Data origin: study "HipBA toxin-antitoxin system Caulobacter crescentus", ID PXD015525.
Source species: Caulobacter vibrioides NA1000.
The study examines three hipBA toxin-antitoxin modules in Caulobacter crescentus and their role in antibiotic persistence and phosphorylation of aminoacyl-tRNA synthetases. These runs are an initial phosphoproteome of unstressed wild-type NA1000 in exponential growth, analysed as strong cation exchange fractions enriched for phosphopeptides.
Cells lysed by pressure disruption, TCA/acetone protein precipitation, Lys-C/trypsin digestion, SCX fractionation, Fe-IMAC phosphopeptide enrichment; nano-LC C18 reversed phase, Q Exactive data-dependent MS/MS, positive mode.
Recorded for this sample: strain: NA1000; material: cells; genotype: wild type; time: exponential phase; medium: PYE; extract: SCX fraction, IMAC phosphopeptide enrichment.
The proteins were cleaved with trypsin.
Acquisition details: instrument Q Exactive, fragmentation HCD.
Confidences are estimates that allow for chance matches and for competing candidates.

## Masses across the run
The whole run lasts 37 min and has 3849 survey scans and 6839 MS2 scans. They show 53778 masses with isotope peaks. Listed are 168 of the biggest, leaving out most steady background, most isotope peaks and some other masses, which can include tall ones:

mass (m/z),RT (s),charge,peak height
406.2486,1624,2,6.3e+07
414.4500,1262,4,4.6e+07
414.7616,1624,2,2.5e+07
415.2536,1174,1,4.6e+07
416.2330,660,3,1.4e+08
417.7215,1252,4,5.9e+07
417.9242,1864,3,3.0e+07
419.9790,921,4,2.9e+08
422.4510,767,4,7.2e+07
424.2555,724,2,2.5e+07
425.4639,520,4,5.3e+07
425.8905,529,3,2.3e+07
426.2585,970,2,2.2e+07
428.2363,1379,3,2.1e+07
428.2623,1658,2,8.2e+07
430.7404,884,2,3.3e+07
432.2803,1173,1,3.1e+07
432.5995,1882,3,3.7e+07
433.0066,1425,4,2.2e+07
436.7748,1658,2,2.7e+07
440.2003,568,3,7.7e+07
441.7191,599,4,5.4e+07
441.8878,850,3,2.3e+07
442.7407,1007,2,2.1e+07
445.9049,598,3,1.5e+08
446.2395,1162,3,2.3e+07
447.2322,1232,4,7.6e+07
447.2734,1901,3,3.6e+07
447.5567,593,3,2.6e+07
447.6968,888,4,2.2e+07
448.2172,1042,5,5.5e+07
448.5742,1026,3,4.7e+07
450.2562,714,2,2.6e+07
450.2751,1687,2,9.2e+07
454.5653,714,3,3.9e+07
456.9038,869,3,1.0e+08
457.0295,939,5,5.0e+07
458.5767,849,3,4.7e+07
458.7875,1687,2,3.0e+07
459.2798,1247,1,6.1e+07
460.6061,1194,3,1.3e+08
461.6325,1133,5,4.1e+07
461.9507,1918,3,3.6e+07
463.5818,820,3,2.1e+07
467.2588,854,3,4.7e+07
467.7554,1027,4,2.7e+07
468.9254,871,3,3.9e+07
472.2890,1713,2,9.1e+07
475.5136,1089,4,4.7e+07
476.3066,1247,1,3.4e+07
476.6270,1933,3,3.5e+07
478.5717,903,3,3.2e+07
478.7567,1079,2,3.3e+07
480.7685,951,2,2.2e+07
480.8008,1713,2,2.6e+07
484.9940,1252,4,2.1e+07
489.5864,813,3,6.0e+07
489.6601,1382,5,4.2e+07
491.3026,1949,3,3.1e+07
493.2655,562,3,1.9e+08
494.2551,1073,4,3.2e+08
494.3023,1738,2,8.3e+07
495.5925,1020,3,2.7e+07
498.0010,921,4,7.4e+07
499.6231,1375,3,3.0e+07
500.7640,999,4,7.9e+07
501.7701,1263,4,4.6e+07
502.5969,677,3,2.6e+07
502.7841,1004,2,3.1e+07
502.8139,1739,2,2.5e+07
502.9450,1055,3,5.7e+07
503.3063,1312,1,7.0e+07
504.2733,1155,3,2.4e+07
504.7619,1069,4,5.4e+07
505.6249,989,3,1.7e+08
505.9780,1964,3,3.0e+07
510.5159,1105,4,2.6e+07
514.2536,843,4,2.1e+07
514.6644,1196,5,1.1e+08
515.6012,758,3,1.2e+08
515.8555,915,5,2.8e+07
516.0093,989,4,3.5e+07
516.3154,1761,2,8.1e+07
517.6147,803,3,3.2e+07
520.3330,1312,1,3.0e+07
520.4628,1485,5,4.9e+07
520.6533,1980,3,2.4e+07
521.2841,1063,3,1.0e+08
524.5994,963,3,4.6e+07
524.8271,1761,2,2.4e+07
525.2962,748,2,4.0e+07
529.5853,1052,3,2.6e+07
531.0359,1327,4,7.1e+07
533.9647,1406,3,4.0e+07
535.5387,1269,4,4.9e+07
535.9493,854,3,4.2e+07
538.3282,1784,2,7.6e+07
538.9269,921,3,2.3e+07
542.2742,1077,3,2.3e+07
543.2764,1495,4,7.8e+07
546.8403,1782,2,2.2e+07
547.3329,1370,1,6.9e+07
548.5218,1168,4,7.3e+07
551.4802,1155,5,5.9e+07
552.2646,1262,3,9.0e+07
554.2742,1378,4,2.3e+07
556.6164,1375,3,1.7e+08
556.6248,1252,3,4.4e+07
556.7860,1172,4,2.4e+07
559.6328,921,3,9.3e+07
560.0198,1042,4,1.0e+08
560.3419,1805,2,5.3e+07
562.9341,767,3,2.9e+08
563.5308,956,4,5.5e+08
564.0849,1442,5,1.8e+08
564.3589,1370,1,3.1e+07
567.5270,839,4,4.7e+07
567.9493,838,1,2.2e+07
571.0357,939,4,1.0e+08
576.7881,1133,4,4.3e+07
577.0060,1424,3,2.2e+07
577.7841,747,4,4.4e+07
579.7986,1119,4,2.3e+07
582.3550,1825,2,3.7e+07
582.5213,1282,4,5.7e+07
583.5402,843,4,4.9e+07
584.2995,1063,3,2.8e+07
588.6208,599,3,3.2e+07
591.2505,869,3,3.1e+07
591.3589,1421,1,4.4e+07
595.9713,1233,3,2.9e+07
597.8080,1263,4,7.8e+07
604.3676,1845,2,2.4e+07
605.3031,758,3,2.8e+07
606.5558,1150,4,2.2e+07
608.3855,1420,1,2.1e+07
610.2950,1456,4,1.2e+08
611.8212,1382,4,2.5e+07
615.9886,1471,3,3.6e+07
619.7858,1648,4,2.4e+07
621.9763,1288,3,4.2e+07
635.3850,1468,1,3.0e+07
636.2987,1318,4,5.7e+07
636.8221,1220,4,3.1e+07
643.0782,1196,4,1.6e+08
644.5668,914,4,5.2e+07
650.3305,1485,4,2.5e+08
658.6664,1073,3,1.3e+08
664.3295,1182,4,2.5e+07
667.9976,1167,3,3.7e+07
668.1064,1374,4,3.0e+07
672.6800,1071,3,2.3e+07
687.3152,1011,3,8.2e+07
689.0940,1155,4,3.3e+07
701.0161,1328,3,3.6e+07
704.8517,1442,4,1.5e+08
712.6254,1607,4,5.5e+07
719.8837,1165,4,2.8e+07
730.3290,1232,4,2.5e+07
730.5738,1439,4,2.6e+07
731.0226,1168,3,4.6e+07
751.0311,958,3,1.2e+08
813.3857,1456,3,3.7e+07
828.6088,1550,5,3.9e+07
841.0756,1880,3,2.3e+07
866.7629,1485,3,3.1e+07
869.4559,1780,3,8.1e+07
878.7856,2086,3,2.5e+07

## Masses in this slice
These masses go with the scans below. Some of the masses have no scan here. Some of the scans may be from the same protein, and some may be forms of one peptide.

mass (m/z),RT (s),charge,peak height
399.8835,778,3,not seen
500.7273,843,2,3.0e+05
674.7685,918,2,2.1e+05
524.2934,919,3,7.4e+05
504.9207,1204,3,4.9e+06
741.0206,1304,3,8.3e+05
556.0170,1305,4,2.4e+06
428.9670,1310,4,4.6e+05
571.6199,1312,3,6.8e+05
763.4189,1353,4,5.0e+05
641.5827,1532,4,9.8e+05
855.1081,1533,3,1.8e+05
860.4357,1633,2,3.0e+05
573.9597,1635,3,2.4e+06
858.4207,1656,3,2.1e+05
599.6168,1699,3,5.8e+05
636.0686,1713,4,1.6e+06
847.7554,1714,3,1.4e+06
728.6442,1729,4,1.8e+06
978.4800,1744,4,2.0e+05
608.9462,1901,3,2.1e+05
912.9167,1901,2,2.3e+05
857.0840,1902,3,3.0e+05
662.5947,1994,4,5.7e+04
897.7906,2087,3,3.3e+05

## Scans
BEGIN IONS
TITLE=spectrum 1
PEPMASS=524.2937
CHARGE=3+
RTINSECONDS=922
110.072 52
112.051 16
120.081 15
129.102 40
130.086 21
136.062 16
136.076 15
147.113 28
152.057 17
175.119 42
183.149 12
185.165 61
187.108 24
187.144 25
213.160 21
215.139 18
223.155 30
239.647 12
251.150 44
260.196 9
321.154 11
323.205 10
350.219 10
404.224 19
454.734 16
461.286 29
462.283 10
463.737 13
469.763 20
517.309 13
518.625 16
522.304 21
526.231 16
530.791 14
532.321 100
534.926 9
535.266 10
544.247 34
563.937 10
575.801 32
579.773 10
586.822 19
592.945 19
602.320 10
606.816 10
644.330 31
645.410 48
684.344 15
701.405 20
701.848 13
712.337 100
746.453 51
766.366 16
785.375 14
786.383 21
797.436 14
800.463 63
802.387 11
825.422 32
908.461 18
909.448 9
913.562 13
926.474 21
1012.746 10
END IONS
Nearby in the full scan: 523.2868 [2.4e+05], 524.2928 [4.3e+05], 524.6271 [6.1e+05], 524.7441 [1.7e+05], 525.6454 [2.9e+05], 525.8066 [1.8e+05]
Peak labels:
- 147.113: y1
- 461.286: y4
- 532.321: y5
- 645.410: y6
- 323.205: y6^2+
- 746.453: y7
- 544.247: b5
- 321.154: b6^2+
- 712.337: b7
- 825.422: b8
- 926.474: b9
- 463.737: b9^2+
- 129.102: y1-H2O
- 130.086: y1-NH3
- 526.231: b5-H2O
- 908.461: b9-H2O
- 909.448: b9-NH3
- 454.734: b9-H2O^2+
- 684.344: a7
- 518.625: parent-NH3^3+
Matches: {"RQDGSPALTIASARK": "high, 99%"}

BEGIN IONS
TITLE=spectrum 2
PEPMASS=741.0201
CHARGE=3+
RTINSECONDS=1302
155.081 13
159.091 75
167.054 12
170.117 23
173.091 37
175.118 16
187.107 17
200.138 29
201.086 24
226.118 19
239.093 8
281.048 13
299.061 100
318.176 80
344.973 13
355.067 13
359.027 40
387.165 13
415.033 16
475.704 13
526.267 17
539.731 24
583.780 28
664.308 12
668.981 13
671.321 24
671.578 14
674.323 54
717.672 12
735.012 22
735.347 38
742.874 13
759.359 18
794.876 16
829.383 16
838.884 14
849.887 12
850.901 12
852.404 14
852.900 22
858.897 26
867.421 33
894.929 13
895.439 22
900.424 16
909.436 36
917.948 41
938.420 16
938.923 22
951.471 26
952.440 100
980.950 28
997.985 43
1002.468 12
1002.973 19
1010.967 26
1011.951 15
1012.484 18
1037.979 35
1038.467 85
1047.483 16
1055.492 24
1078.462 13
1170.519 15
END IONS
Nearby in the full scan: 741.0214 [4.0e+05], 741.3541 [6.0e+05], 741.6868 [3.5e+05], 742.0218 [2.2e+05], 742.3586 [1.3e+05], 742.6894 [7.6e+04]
Peak labels:
- 318.176: y3
- 895.439: y8
- 526.267: y9^2+
- 583.780: y10^2+
- 867.421: y16^2+
- 917.948: y17^2+
- 1010.967: y18^2+
- 674.323: y18^3+
- 201.086: b2
- 387.165: b3
- 829.383: b8
- 1055.492: b10
- 1170.519: b11
- 894.929: b16^2+
- 952.440: b17^2+
- 980.950: b18^2+
- 1037.979: b19^2+
- 794.876: y14-NH3^2+
- 858.897: y16-NH3^2+
- 1002.468: y18-NH3^2+
- 909.436: b9-NH3
- 1038.467: b10-NH3
- 173.091: a2
- 735.012: parent-H2O^3+
- 735.347: parent-NH3^3+
- 159.091: imm. W
- 1002.973: y18-NH3^2+ isotope
Matches: {"AEWTGAGRPEDRFAMIDGNK": "high, 99%"}

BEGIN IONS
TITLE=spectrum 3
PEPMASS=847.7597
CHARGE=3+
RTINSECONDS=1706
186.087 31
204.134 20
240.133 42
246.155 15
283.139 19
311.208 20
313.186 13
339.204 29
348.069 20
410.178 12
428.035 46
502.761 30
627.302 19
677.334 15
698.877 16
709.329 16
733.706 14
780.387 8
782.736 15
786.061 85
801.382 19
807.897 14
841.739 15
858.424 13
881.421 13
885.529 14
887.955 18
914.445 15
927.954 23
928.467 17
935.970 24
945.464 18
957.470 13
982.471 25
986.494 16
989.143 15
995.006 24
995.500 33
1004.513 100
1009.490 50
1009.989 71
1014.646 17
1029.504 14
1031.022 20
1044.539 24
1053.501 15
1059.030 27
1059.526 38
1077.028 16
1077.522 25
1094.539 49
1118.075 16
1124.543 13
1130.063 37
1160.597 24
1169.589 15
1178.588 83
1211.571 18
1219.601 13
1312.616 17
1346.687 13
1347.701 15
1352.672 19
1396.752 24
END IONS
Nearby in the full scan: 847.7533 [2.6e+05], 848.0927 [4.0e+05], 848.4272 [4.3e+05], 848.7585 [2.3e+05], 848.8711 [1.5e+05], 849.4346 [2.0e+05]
Peak labels:
- 204.134: y2
- 1004.513: y9
- 502.761: y9^2+
- 1160.597: y11
- 1346.687: y12
- 927.954: y16^2+
- 1009.490: y17^2+
- 1059.030: y18^2+
- 1094.539: y19^2+
- 1130.063: y20^2+
- 1178.588: y21^2+
- 786.061: y21^3+
- 186.087: b2
- 283.139: b3
- 986.494: y9-H2O
- 841.739: parent-H2O^3+
- 240.133: internal-APA
- 339.204: internal-PAAV
- 1009.989: y17^2+ isotope
- 1059.526: y18^2+ isotope
- 1347.701: y12 isotope
Matches: {"NAPAAVYELEHWGVPFSRTPDGK": "fairly high, 90%"}

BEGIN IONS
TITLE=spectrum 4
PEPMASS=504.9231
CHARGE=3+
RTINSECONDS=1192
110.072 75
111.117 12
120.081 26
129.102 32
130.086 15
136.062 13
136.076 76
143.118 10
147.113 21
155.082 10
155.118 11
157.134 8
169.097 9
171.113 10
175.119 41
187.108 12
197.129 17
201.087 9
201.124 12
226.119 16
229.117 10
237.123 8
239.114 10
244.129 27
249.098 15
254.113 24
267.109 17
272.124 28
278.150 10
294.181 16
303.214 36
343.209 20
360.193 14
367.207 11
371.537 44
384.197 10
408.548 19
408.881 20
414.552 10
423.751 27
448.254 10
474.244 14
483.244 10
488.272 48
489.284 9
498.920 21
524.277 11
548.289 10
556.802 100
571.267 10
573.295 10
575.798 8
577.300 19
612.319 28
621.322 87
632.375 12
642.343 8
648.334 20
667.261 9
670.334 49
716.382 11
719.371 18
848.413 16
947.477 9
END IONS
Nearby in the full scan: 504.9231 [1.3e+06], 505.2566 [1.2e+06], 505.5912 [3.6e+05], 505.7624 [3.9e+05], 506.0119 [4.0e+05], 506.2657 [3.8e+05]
Peak labels:
- 175.119: y1
- 343.209: y3
- 367.207: y6^2+
- 423.751: y7^2+
- 488.272: y8^2+
- 556.802: y9^2+
- 621.322: y10^2+
- 414.552: y10^3+
- 272.124: b3
- 716.382: y6-NH3
- 548.289: y9-NH3^2+
- 612.319: y10-H2O^2+
- 254.113: b3-H2O
- 244.129: a3
- 498.920: parent-H2O^3+
- 169.097: internal-PA
- 187.108: internal-SV
- 201.124: internal-IS
- 229.117: internal-VE
- 239.114: internal-EH-CO
- 249.098: internal-EH-H2O
- 267.109: internal-EH
- 110.072: imm. H
- 120.081: imm. F
Matches: {"(fo)-GSVEHEISFRPAR": "medium, 70%", "GS(fo)VEHEISFRPAR": "very low, 5%"}
The doubt is over which residue is modified.

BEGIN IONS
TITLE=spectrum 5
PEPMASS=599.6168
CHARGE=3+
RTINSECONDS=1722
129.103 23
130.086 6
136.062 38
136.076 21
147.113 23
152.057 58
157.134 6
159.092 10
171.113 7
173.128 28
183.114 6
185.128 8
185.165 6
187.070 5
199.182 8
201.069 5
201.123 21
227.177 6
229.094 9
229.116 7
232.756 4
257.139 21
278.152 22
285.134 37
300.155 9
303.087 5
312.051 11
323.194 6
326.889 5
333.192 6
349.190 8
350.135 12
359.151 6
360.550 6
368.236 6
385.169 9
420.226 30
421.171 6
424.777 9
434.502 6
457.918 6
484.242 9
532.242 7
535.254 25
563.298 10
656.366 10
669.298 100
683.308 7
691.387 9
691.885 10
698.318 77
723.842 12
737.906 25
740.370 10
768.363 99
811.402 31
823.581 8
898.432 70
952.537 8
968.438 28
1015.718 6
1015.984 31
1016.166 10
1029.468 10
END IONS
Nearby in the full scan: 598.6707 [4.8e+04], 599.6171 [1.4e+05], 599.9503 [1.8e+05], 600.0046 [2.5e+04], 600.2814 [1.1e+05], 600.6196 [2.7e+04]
Peak labels:
- 147.113: y1
- 278.152: y2
- 349.190: y3
- 420.226: y4
- 535.254: y5
- 698.318: y6
- 811.402: y7
- 898.432: y8
- 1029.468: y9
- 285.134: b2
- 669.298: b6
- 768.363: b7
- 129.103: y1-H2O
- 130.086: y1-NH3
- 968.438: b9-H2O
- 257.139: a2
- 740.370: a7
- 173.128: internal-SI-CO
- 183.114: internal-SI-H2O
- 187.070: internal-GE
- 201.123: internal-SI
- 229.116: internal-EV
- 350.135: internal-YDA
- 385.169: internal-PTGE
- 421.171: internal-YDAA
- 484.242: internal-PTGEV
- 136.076: imm. Y
Matches: {"HFPTGEVMSIYDAAMK": "high, 99%"}

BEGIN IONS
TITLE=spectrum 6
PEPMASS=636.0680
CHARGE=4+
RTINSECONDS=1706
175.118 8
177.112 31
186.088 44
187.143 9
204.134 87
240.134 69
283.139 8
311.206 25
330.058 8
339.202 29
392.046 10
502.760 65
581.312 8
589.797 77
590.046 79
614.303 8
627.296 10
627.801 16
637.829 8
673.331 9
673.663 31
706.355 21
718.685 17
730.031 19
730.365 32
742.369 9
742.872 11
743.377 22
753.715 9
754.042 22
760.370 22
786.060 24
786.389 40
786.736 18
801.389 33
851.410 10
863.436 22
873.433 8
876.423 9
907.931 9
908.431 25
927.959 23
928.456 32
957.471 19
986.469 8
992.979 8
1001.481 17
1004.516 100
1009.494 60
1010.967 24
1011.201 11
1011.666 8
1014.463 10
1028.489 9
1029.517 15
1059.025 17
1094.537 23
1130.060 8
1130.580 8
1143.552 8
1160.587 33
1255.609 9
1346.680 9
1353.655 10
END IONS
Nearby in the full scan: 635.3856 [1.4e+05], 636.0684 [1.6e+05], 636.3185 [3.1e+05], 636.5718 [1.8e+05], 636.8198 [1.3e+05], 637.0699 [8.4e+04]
Same neutral mass as scan 3, in a different charge state and at about the same time. The peaks in common include scan 3's y9^2+, y12, y16^2+, y17^2+, y18^2+, y19^2+, y20^2+ and y21^3+.
Peak labels:
- 204.134: y2
- 1004.516: y9
- 502.760: y9^2+
- 1346.680: y12
- 742.369: y13^2+
- 863.436: y15^2+
- 927.959: y16^2+
- 1009.494: y17^2+
- 673.331: y17^3+
- 1059.025: y18^2+
- 706.355: y18^3+
- 1094.537: y19^2+
- 730.031: y19^3+
- 1130.060: y20^2+
- 753.715: y20^3+
- 786.060: y21^3+
- 589.797: y21^4+
- 186.088: b2
- 283.139: b3
- 743.377: y7-NH3
- 760.370: b14-H2O^2+
- 240.134: internal-APA
- 339.202: internal-PAAV
- 590.046: y21^4+ isotope
- 730.365: y19^3+ isotope
- 742.872: y13^2+ isotope
- 786.389: y21^3+ isotope
- 928.456: y16^2+ isotope
Matches: {"NAPAAVYELEHWGVPFSRTPDGK": "high, 99%"}

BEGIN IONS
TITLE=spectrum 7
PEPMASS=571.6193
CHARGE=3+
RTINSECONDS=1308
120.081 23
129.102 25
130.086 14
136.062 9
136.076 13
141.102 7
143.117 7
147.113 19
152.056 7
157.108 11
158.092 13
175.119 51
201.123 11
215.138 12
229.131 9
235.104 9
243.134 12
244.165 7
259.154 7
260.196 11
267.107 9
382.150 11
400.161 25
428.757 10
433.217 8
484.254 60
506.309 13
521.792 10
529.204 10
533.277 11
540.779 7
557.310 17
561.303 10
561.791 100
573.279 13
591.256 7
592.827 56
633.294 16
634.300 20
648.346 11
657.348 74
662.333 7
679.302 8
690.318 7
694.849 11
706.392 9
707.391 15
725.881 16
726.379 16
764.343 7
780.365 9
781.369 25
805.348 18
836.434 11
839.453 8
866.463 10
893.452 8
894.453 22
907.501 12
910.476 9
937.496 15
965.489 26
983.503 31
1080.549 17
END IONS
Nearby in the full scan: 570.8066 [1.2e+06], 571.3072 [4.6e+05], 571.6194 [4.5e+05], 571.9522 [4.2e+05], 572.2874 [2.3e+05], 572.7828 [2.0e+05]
Peak labels:
- 175.119: y1
- 428.757: y8^2+
- 521.792: y10^2+
- 557.310: y11^2+
- 592.827: y12^2+
- 657.348: y13^2+
- 725.881: y14^2+
- 484.254: y14^3+
- 533.277: y15^3+
- 400.161: b3
- 529.204: b4
- 157.108: y1-H2O
- 158.092: y1-NH3
- 648.346: y13-H2O^2+
- 382.150: b3-H2O
- 235.104: a2
- 120.081: imm. F
- 726.379: y14^2+ isotope
Matches: {"DFHEAAGEVAGAINRR": "fairly high, 90%"}

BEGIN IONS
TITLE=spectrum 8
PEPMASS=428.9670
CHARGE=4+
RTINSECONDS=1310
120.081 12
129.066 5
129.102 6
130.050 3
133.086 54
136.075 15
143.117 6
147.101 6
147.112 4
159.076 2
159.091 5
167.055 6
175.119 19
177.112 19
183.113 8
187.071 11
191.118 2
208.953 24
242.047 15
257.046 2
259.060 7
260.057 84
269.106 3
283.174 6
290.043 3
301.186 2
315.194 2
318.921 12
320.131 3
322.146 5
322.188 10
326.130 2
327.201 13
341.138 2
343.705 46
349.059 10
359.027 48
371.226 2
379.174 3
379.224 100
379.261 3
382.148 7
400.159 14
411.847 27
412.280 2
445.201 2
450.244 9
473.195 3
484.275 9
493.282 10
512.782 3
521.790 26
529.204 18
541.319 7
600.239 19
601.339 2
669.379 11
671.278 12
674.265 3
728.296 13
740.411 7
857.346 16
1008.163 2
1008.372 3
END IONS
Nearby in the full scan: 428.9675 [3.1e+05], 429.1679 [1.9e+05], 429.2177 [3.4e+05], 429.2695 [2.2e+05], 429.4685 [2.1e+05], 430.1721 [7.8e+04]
Same neutral mass as scan 7, in a different charge state and at about the same time. The peaks in common include scan 7's b3, b4, y1 and y10^2+.
Peak labels:
- 175.119: y1
- 315.194: y5^2+
- 343.705: y6^2+
- 379.224: y7^2+
- 493.282: y9^2+
- 521.790: y10^2+
- 400.159: b3
- 529.204: b4
- 600.239: b5
- 671.278: b6
- 728.296: b7
- 857.346: b8
- 541.319: y4-NH3
- 669.379: y6-NH3
- 740.411: y7-NH3
- 484.275: y9-H2O^2+
- 512.782: y10-H2O^2+
- 382.148: b3-H2O
- 129.066: internal-AG
- 159.076: internal-GE-CO
- 187.071: internal-GE
- 120.081: imm. F
Matches: {"DFHEAAGEVAGAINRR": "high, 99%"}

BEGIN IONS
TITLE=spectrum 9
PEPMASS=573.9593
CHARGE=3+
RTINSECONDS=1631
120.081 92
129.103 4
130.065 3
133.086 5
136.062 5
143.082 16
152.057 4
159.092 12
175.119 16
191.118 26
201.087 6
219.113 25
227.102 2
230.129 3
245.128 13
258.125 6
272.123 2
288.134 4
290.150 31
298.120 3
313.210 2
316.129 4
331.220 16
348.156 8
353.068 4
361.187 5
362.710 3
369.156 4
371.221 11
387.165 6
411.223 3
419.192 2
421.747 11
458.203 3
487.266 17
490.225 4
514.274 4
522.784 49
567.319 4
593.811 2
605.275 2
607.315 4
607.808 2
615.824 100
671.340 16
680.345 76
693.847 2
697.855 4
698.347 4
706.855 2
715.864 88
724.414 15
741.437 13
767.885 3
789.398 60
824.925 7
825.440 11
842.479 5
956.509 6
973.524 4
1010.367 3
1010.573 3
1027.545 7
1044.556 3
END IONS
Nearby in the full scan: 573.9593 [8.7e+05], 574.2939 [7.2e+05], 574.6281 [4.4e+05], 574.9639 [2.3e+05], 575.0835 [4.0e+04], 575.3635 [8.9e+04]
Peak labels:
- 175.119: y1
- 331.220: y2
- 741.437: y6
- 371.221: y6^2+
- 842.479: y7
- 421.747: y7^2+
- 973.524: y8
- 487.266: y8^2+
- 1044.556: y9
- 522.784: y9^2+
- 615.824: y10^2+
- 680.345: y11^2+
- 715.864: y12^2+
- 789.398: y13^2+
- 143.082: b2
- 290.150: b3
- 361.187: b4
- 490.225: b5
- 313.210: y2-H2O
- 514.274: y4-NH3
- 724.414: y6-NH3
- 362.710: y6-NH3^2+
- 607.315: y10-NH3^2+
- 671.340: y11-H2O^2+
- 706.855: y12-H2O^2+
- 191.118: internal-AF-CO
- 201.087: internal-AE
- 219.113: internal-AF
- 230.129: internal-WA-CO
- 258.125: internal-WA
- 288.134: internal-EW-CO
- 298.120: internal-EW-H2O
- 316.129: internal-EW
- 348.156: internal-FAE
- 369.156: internal-AEW-H2O
- 387.165: internal-AEW
- 411.223: internal-PLAE
- 419.192: internal-AFAE
- 458.203: internal-AEWA
- 120.081: imm. F
- 159.092: imm. W
Matches: {"AAFAEWAMTPLAERR": "high, 99%"}

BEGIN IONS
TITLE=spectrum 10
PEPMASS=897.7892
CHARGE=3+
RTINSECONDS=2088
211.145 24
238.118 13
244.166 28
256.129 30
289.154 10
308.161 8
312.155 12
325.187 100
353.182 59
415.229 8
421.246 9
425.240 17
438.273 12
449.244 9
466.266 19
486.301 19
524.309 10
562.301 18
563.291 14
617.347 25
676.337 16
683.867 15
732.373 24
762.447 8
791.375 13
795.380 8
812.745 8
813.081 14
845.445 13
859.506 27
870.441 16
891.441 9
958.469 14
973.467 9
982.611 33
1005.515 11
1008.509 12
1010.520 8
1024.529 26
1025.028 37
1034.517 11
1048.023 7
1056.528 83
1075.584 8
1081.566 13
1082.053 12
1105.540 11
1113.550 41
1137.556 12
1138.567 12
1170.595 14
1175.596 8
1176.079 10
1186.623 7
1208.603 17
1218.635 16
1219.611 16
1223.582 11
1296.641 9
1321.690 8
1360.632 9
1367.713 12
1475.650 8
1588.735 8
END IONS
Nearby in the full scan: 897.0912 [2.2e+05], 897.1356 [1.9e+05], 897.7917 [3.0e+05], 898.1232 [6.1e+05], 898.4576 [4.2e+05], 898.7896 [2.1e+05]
Peak labels:
- 244.166: y2
- 415.229: y4
- 562.301: y5
- 676.337: y6
- 791.375: y7
- 1223.582: y11
- 1360.632: y12
- 1475.650: y13
- 1588.735: y14
- 958.469: y17^2+
- 1056.528: y19^2+
- 1113.550: y20^2+
- 1218.635: y22^2+
- 812.745: y22^3+
- 256.129: b2
- 353.182: b3
- 466.266: b4
- 891.441: b8
- 1008.509: b18^2+
- 1296.641: y12-CH4SO
- 1024.529: y19-CH4SO^2+
- 1048.023: y19-NH3^2+
- 1186.623: y22-CH4SO^2+
- 238.118: b2-H2O
- 449.244: b4-NH3
- 563.291: b5-NH3
- 325.187: a3
- 438.273: a4
- 211.145: internal-PL
- 312.155: internal-PVD
- 425.240: internal-PVDL
- 524.309: internal-PVDLV
- 813.081: y22^3+ isotope
- 1025.028: y19-CH4SO^2+ isotope
Matches: {"(fo)-INPLNPVDLVIDHSVM(ox)VDNFGNPK": "fairly high, 85%"}

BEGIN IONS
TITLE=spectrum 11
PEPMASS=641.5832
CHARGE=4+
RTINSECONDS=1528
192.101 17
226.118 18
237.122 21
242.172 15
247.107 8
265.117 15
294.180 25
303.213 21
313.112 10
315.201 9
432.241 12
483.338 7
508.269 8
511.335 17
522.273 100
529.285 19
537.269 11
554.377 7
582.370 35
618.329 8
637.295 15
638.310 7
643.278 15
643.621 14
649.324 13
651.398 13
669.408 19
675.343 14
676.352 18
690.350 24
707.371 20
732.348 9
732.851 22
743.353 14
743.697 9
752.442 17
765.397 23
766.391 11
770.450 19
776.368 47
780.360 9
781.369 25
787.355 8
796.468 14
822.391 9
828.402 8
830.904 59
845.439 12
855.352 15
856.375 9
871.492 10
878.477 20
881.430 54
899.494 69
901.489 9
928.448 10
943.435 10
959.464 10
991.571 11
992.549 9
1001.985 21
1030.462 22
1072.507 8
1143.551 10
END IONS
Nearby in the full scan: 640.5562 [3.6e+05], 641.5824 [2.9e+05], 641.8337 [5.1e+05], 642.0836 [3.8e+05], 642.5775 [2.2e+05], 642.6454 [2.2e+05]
Peak labels:
- 294.180: y2
- 522.273: y4
- 637.295: y5
- 765.397: y6
- 878.477: y7
- 991.571: y8
- 675.343: y12^2+
- 732.851: y13^2+
- 776.368: y14^2+
- 511.335: b4
- 582.370: b5
- 669.408: b6
- 770.450: b7
- 899.494: b8
- 651.398: b6-H2O
- 752.442: b7-H2O
- 483.338: a4
- 554.377: a5
- 871.492: a8
Matches: {"IRQIASTELSDDGDALIKDPMFK": "high, 99%"}

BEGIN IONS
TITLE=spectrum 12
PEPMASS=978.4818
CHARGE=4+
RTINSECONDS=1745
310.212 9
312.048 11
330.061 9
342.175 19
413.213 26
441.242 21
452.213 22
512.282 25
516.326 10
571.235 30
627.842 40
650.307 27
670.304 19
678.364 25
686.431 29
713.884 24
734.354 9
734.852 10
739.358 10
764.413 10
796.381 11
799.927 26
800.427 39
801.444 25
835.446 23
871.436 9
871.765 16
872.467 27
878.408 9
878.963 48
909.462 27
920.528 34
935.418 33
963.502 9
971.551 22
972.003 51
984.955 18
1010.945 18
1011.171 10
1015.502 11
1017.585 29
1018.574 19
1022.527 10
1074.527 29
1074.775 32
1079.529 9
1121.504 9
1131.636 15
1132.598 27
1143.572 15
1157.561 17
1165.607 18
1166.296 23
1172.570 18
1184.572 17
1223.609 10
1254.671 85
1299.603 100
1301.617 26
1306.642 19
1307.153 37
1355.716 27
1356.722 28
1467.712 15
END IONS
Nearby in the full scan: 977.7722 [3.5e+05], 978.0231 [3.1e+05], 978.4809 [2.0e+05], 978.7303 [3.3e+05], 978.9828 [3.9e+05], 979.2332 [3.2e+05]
Peak labels: none made
Matches: none found

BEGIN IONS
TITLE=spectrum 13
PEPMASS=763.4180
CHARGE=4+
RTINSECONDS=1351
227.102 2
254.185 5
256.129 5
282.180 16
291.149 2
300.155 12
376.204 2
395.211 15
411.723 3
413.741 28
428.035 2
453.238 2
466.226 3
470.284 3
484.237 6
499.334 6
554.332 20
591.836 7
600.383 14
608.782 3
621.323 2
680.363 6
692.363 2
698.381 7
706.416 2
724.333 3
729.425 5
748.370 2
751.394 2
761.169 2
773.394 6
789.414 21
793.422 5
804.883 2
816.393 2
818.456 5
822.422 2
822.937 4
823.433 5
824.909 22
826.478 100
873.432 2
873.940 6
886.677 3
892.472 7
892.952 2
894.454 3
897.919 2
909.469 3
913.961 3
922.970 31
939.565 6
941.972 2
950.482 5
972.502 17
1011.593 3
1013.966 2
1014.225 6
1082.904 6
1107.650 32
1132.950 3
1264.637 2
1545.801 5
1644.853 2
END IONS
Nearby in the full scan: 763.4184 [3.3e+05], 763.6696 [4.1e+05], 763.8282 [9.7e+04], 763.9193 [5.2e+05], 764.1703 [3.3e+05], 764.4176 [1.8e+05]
Peak labels:
- 680.363: y6
- 751.394: y7
- 376.204: y7^2+
- 698.381: b7-H2O
Matches: {"VIMASTLTERGAEVTLRALDLGAADYIAK selected as M+2": "low, 50%"}

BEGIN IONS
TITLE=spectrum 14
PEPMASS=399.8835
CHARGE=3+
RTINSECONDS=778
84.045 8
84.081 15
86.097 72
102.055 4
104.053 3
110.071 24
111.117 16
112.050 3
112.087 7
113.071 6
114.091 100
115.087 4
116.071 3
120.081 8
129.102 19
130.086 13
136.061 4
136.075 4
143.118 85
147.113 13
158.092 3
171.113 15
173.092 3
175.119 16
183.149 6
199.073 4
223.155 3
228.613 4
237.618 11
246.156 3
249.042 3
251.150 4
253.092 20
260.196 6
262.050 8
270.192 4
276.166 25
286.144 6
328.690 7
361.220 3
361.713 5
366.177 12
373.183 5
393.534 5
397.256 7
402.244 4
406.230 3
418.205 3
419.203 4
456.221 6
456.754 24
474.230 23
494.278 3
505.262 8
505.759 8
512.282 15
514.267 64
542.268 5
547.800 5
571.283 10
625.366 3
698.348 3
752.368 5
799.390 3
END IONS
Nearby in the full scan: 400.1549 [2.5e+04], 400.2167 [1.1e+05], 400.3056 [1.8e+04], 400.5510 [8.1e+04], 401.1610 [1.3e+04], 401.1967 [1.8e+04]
Peak labels:
- 175.119: y1
- 276.166: y2
- 542.268: y4
- 406.230: y6^2+
- 456.754: y7^2+
- 514.267: y8^2+
- 171.113: b2
- 328.690: b6^2+
- 158.092: y1-NH3
- 505.262: y8-H2O^2+
- 505.759: y8-NH3^2+
- 143.118: a2
- 270.192: internal-LR
- 84.045: imm. E-H2O
- 86.097: imm. L/I
- 102.055: imm. E
- 110.071: imm. H
- 112.087: imm. R-NH3
Matches: {"GLDTLRHETR": "high, 99%"}

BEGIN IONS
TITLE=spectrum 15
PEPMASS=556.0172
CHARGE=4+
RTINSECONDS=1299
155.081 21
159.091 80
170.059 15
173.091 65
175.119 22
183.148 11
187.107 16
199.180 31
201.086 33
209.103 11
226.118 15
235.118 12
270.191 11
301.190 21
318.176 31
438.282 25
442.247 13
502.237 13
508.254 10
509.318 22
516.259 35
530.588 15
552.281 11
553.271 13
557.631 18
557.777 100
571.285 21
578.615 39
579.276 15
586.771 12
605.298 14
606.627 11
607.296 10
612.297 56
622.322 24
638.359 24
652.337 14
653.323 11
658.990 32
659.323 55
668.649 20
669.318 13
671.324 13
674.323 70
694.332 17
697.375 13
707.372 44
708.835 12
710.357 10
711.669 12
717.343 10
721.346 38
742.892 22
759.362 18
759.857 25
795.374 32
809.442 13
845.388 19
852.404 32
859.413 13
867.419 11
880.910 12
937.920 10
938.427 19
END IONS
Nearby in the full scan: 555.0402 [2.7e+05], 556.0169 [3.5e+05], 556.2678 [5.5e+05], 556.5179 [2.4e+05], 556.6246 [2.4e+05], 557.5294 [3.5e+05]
The same neutral mass as scan 2, at another charge and at about the same time. The peaks in common include that scan's b2, y3, y16^2+ and y18^3+.
Peak labels:
- 318.176: y3
- 867.419: y16^2+
- 578.615: y16^3+
- 612.297: y17^3+
- 674.323: y18^3+
- 717.343: y19^3+
- 201.086: b2
- 173.091: a2
- 159.091: imm. W
Matches: {"AEWTGAGRPEDRFAMIDGNK": "fairly high, 90%"}

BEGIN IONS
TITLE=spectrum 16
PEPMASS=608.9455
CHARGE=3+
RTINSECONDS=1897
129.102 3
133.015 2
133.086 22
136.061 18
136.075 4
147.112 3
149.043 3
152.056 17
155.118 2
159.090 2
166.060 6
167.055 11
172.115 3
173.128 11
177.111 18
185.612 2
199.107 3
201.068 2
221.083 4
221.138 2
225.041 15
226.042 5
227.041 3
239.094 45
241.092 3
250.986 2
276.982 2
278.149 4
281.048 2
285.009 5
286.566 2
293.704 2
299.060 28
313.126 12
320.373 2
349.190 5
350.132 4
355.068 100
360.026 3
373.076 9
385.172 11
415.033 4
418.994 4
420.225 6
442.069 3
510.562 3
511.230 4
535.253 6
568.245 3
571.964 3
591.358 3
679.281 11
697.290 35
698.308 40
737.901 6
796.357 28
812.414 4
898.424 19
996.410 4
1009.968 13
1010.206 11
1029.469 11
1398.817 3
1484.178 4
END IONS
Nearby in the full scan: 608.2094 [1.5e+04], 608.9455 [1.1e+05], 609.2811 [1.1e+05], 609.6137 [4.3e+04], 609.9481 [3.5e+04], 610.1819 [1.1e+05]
Compared with scan 5, the neutral mass is about 27.99 Da heavier. Shared peaks include scan 5's y1, y2, y3, y4, y5, y6, y8 and y9. Moved by the same mass: scan 5's b2 to 313.126, b6 to 697.290, b7 to 796.357.
Peak labels:
- 147.112: y1
- 278.149: y2
- 349.190: y3
- 420.225: y4
- 535.253: y5
- 698.308: y6
- 898.424: y8
- 1029.469: y9
- 166.060: b1
- 313.126: b2
- 511.230: b4
- 568.245: b5
- 697.290: b6
- 796.357: b7
- 129.102: y1-H2O
- 679.281: b6-H2O
- 996.410: b9-H2O
- 350.132: internal-YDA
- 385.172: internal-PTGE
- 136.075: imm. Y
Matches: {"(fo)-HFPTGEVMSIYDAAMK": "fairly high, 90%"}

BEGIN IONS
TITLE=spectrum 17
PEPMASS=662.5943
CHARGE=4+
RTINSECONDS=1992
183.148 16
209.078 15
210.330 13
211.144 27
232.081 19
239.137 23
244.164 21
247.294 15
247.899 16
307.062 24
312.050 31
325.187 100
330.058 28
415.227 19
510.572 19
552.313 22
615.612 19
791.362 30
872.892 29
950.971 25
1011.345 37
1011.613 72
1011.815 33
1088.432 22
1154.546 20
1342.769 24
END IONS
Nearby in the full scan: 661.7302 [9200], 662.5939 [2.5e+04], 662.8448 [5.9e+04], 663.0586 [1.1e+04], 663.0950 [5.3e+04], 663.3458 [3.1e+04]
Compared with scan 10, the neutral mass is about 44.00 Da lighter. Recurring here: scan 10's y2, y4 and y7.
Peak labels:
- 244.164: y2
- 415.227: y4
- 791.362: y7
- 325.187: b3
- 552.313: b5
Matches: {"INPLNPVDLVIDHSVMVDNFGNPK": "low, 60%"}

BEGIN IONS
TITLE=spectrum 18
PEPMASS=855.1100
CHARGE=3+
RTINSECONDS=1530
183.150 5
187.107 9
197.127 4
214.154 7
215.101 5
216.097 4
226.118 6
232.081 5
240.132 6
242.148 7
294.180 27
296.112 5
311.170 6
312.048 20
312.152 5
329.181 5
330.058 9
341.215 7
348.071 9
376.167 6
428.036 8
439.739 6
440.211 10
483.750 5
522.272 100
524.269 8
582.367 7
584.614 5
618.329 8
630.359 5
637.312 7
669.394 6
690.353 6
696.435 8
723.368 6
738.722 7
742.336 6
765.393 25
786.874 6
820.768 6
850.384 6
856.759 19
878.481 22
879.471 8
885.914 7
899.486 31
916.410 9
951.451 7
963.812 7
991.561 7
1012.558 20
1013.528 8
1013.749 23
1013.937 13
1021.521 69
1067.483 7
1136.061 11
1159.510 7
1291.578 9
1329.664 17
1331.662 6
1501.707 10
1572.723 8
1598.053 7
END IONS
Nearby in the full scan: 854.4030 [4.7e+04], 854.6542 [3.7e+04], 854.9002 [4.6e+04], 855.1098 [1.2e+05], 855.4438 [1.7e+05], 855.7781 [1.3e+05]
The same neutral mass as scan 11, at another charge and at about the same time. Shared peaks include that scan's b5, b6, b8, y2, y4, y6, y7 and y8.
Peak labels:
- 294.180: y2
- 522.272: y4
- 637.312: y5
- 765.393: y6
- 878.481: y7
- 439.739: y7^2+
- 991.561: y8
- 582.367: b5
- 669.394: b6
- 899.486: b8
- 1329.664: b12
- 1501.707: b14
- 1572.723: b15
- 786.874: b15^2+
- 1021.521: b19^2+
- 1331.662: y12-H2O
- 214.154: internal-QI-CO
- 242.148: internal-QI
- 376.167: internal-PMF
Matches: {"IRQIASTELSDDGDALIKDPMFK": "high, 99%"}

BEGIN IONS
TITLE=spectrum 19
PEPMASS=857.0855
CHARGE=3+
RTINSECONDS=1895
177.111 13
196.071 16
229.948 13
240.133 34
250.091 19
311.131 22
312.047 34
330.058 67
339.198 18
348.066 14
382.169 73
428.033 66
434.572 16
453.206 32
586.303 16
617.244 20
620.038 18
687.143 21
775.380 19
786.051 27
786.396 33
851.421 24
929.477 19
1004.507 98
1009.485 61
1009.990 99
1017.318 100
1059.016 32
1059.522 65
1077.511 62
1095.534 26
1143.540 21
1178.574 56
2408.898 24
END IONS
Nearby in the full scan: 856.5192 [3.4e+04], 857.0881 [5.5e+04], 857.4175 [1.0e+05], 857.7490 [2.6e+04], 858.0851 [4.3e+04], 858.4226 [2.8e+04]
Peak labels:
- 1004.507: y9
- 1009.485: y17^2+
- 1059.016: y18^2+
- 1178.574: y21^2+
- 786.051: y21^3+
- 311.131: b3
- 382.169: b4
- 453.206: b5
- 1077.511: b19^2+
- 196.071: b2-H2O
- 240.133: internal-APA
- 339.198: internal-PAAV
- 1009.990: y17^2+ isotope
- 1059.522: y18^2+ isotope
Matches: {"(fo)-NAPAAVYELEHWGVPFSRTPDGK": "low, 40%"}

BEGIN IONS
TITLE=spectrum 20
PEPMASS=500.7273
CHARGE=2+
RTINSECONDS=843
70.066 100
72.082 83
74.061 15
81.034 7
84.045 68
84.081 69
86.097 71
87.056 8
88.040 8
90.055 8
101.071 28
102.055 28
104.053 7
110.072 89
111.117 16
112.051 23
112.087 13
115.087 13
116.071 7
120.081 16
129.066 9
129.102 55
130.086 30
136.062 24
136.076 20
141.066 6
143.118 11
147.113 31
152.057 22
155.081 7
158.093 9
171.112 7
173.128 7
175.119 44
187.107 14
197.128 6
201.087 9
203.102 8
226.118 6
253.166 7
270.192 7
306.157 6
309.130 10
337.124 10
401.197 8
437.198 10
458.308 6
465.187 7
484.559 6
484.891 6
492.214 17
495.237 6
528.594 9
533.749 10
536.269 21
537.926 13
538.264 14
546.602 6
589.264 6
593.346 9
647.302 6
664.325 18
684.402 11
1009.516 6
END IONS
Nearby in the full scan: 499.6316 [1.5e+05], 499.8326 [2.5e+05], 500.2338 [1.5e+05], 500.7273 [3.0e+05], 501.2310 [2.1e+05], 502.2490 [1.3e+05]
Peak labels:
- 175.119: y1
- 306.157: y2
- 437.198: y3
- 536.269: y4
- 664.325: y5
- 401.197: y6^2+
- 337.124: b3
- 465.187: b4
- 158.093: y1-NH3
- 647.302: y5-NH3
- 309.130: a3
- 492.214: parent-NH3^2+
- 72.082: imm. V
- 84.045: imm. Q-NH3
- 87.056: imm. N
- 101.071: imm. Q
- 104.053: imm. M
- 110.072: imm. H
- 112.087: imm. R-NH3
Matches: {"(fo)-GNHQVMMR": "medium, 65%"}

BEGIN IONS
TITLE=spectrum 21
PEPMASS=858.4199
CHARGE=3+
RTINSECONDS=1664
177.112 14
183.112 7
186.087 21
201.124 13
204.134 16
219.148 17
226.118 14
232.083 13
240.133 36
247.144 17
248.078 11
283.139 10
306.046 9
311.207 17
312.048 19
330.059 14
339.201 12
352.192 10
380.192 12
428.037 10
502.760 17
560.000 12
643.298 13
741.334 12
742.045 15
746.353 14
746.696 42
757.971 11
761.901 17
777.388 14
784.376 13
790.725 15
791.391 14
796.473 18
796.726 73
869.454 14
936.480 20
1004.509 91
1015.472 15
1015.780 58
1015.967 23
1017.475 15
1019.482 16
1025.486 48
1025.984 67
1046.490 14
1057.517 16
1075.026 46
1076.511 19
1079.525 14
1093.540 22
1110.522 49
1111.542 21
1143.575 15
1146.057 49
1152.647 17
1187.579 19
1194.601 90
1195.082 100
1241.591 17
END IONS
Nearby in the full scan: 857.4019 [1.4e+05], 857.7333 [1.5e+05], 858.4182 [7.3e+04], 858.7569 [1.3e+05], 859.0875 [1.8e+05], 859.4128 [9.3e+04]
Peak labels:
- 204.134: y2
- 1004.509: y9
- 502.760: y9^2+
- 1025.486: y17^2+
- 1075.026: y18^2+
- 1146.057: y20^2+
- 796.726: y21^3+
- 186.087: b2
- 283.139: b3
- 1079.525: b19^2+
- 1143.575: y11-NH3
- 240.133: internal-APA
- 339.201: internal-PAAV
- 380.192: internal-LEH
- 1025.984: y17^2+ isotope
Matches: {"NAPAAVYELEHW(diox)GVPFSRTPDGK": "very low, 35%"}

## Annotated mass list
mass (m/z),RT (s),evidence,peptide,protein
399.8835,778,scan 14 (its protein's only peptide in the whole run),GLDTLRHETR,Pentapeptide repeat protein (A0A0H3CBU5) (rests on one peptide)
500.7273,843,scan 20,(fo)-GNHQVMMR (uncertain),"acnA, if the peptide is right"
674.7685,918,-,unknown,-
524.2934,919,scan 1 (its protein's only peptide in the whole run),RQDGSPALTIASARK,rimM (rests on one peptide)
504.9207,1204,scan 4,(fo)-GSVEHEISFRPAR (uncertain),"acnA, if the peptide is right"
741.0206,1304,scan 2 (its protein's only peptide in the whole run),AEWTGAGRPEDRFAMIDGNK,EF hand domain protein (A0A0H3CBR9) (rests on one peptide)
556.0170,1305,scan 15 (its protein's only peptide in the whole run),AEWTGAGRPEDRFAMIDGNK,EF hand domain protein (A0A0H3CBR9) (rests on one peptide)
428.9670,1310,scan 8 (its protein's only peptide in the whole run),DFHEAAGEVAGAINRR,MCP-signal associated domain protein (A0A0H3C4V2) (rests on one peptide)
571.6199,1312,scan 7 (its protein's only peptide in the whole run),DFHEAAGEVAGAINRR,MCP-signal associated domain protein (A0A0H3C4V2) (rests on one peptide)
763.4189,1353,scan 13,VIMASTLTERGAEVTLRALDLGAADYIAK selected as M+2 (uncertain),-
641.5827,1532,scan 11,IRQIASTELSDDGDALIKDPMFK,Acyl-CoA dehydrogenase (A0A0H3C7R5)
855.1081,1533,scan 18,IRQIASTELSDDGDALIKDPMFK,Acyl-CoA dehydrogenase (A0A0H3C7R5)
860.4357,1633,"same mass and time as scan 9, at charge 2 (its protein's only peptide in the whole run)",AAFAEWAMTPLAERR,astD1 (rests on one peptide)
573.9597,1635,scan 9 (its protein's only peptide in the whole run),AAFAEWAMTPLAERR,astD1 (rests on one peptide)
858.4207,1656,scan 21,NAPAAVYELEHW(diox)GVPFSRTPDGK (only a guess),"Succinate dehydrogenase flavoprotein subunit (A0A0H3CCQ9), if the peptide is right"
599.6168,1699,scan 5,HFPTGEVMSIYDAAMK,acnA
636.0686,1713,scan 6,NAPAAVYELEHWGVPFSRTPDGK,Succinate dehydrogenase flavoprotein subunit (A0A0H3CCQ9)
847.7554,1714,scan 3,NAPAAVYELEHWGVPFSRTPDGK,Succinate dehydrogenase flavoprotein subunit (A0A0H3CCQ9)
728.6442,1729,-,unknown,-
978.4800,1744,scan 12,unknown,-
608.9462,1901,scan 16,(fo)-HFPTGEVMSIYDAAMK,acnA
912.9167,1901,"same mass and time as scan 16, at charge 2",(fo)-HFPTGEVMSIYDAAMK,acnA
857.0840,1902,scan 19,(fo)-NAPAAVYELEHWGVPFSRTPDGK (only a guess),"Succinate dehydrogenase flavoprotein subunit (A0A0H3CCQ9), if the peptide is right"
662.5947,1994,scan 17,INPLNPVDLVIDHSVMVDNFGNPK (uncertain),"acnA, if the peptide is right"
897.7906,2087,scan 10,(fo)-INPLNPVDLVIDHSVM(ox)VDNFGNPK,acnA

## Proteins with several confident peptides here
- Scans 5, 10 and 16: 2 peptides of Aconitate hydratase (acnA, A0A0H3CE29). These scans cover residues 119-142 and 743-758 of its 895 residues. Scans 4, 17 and 20 may belong here too.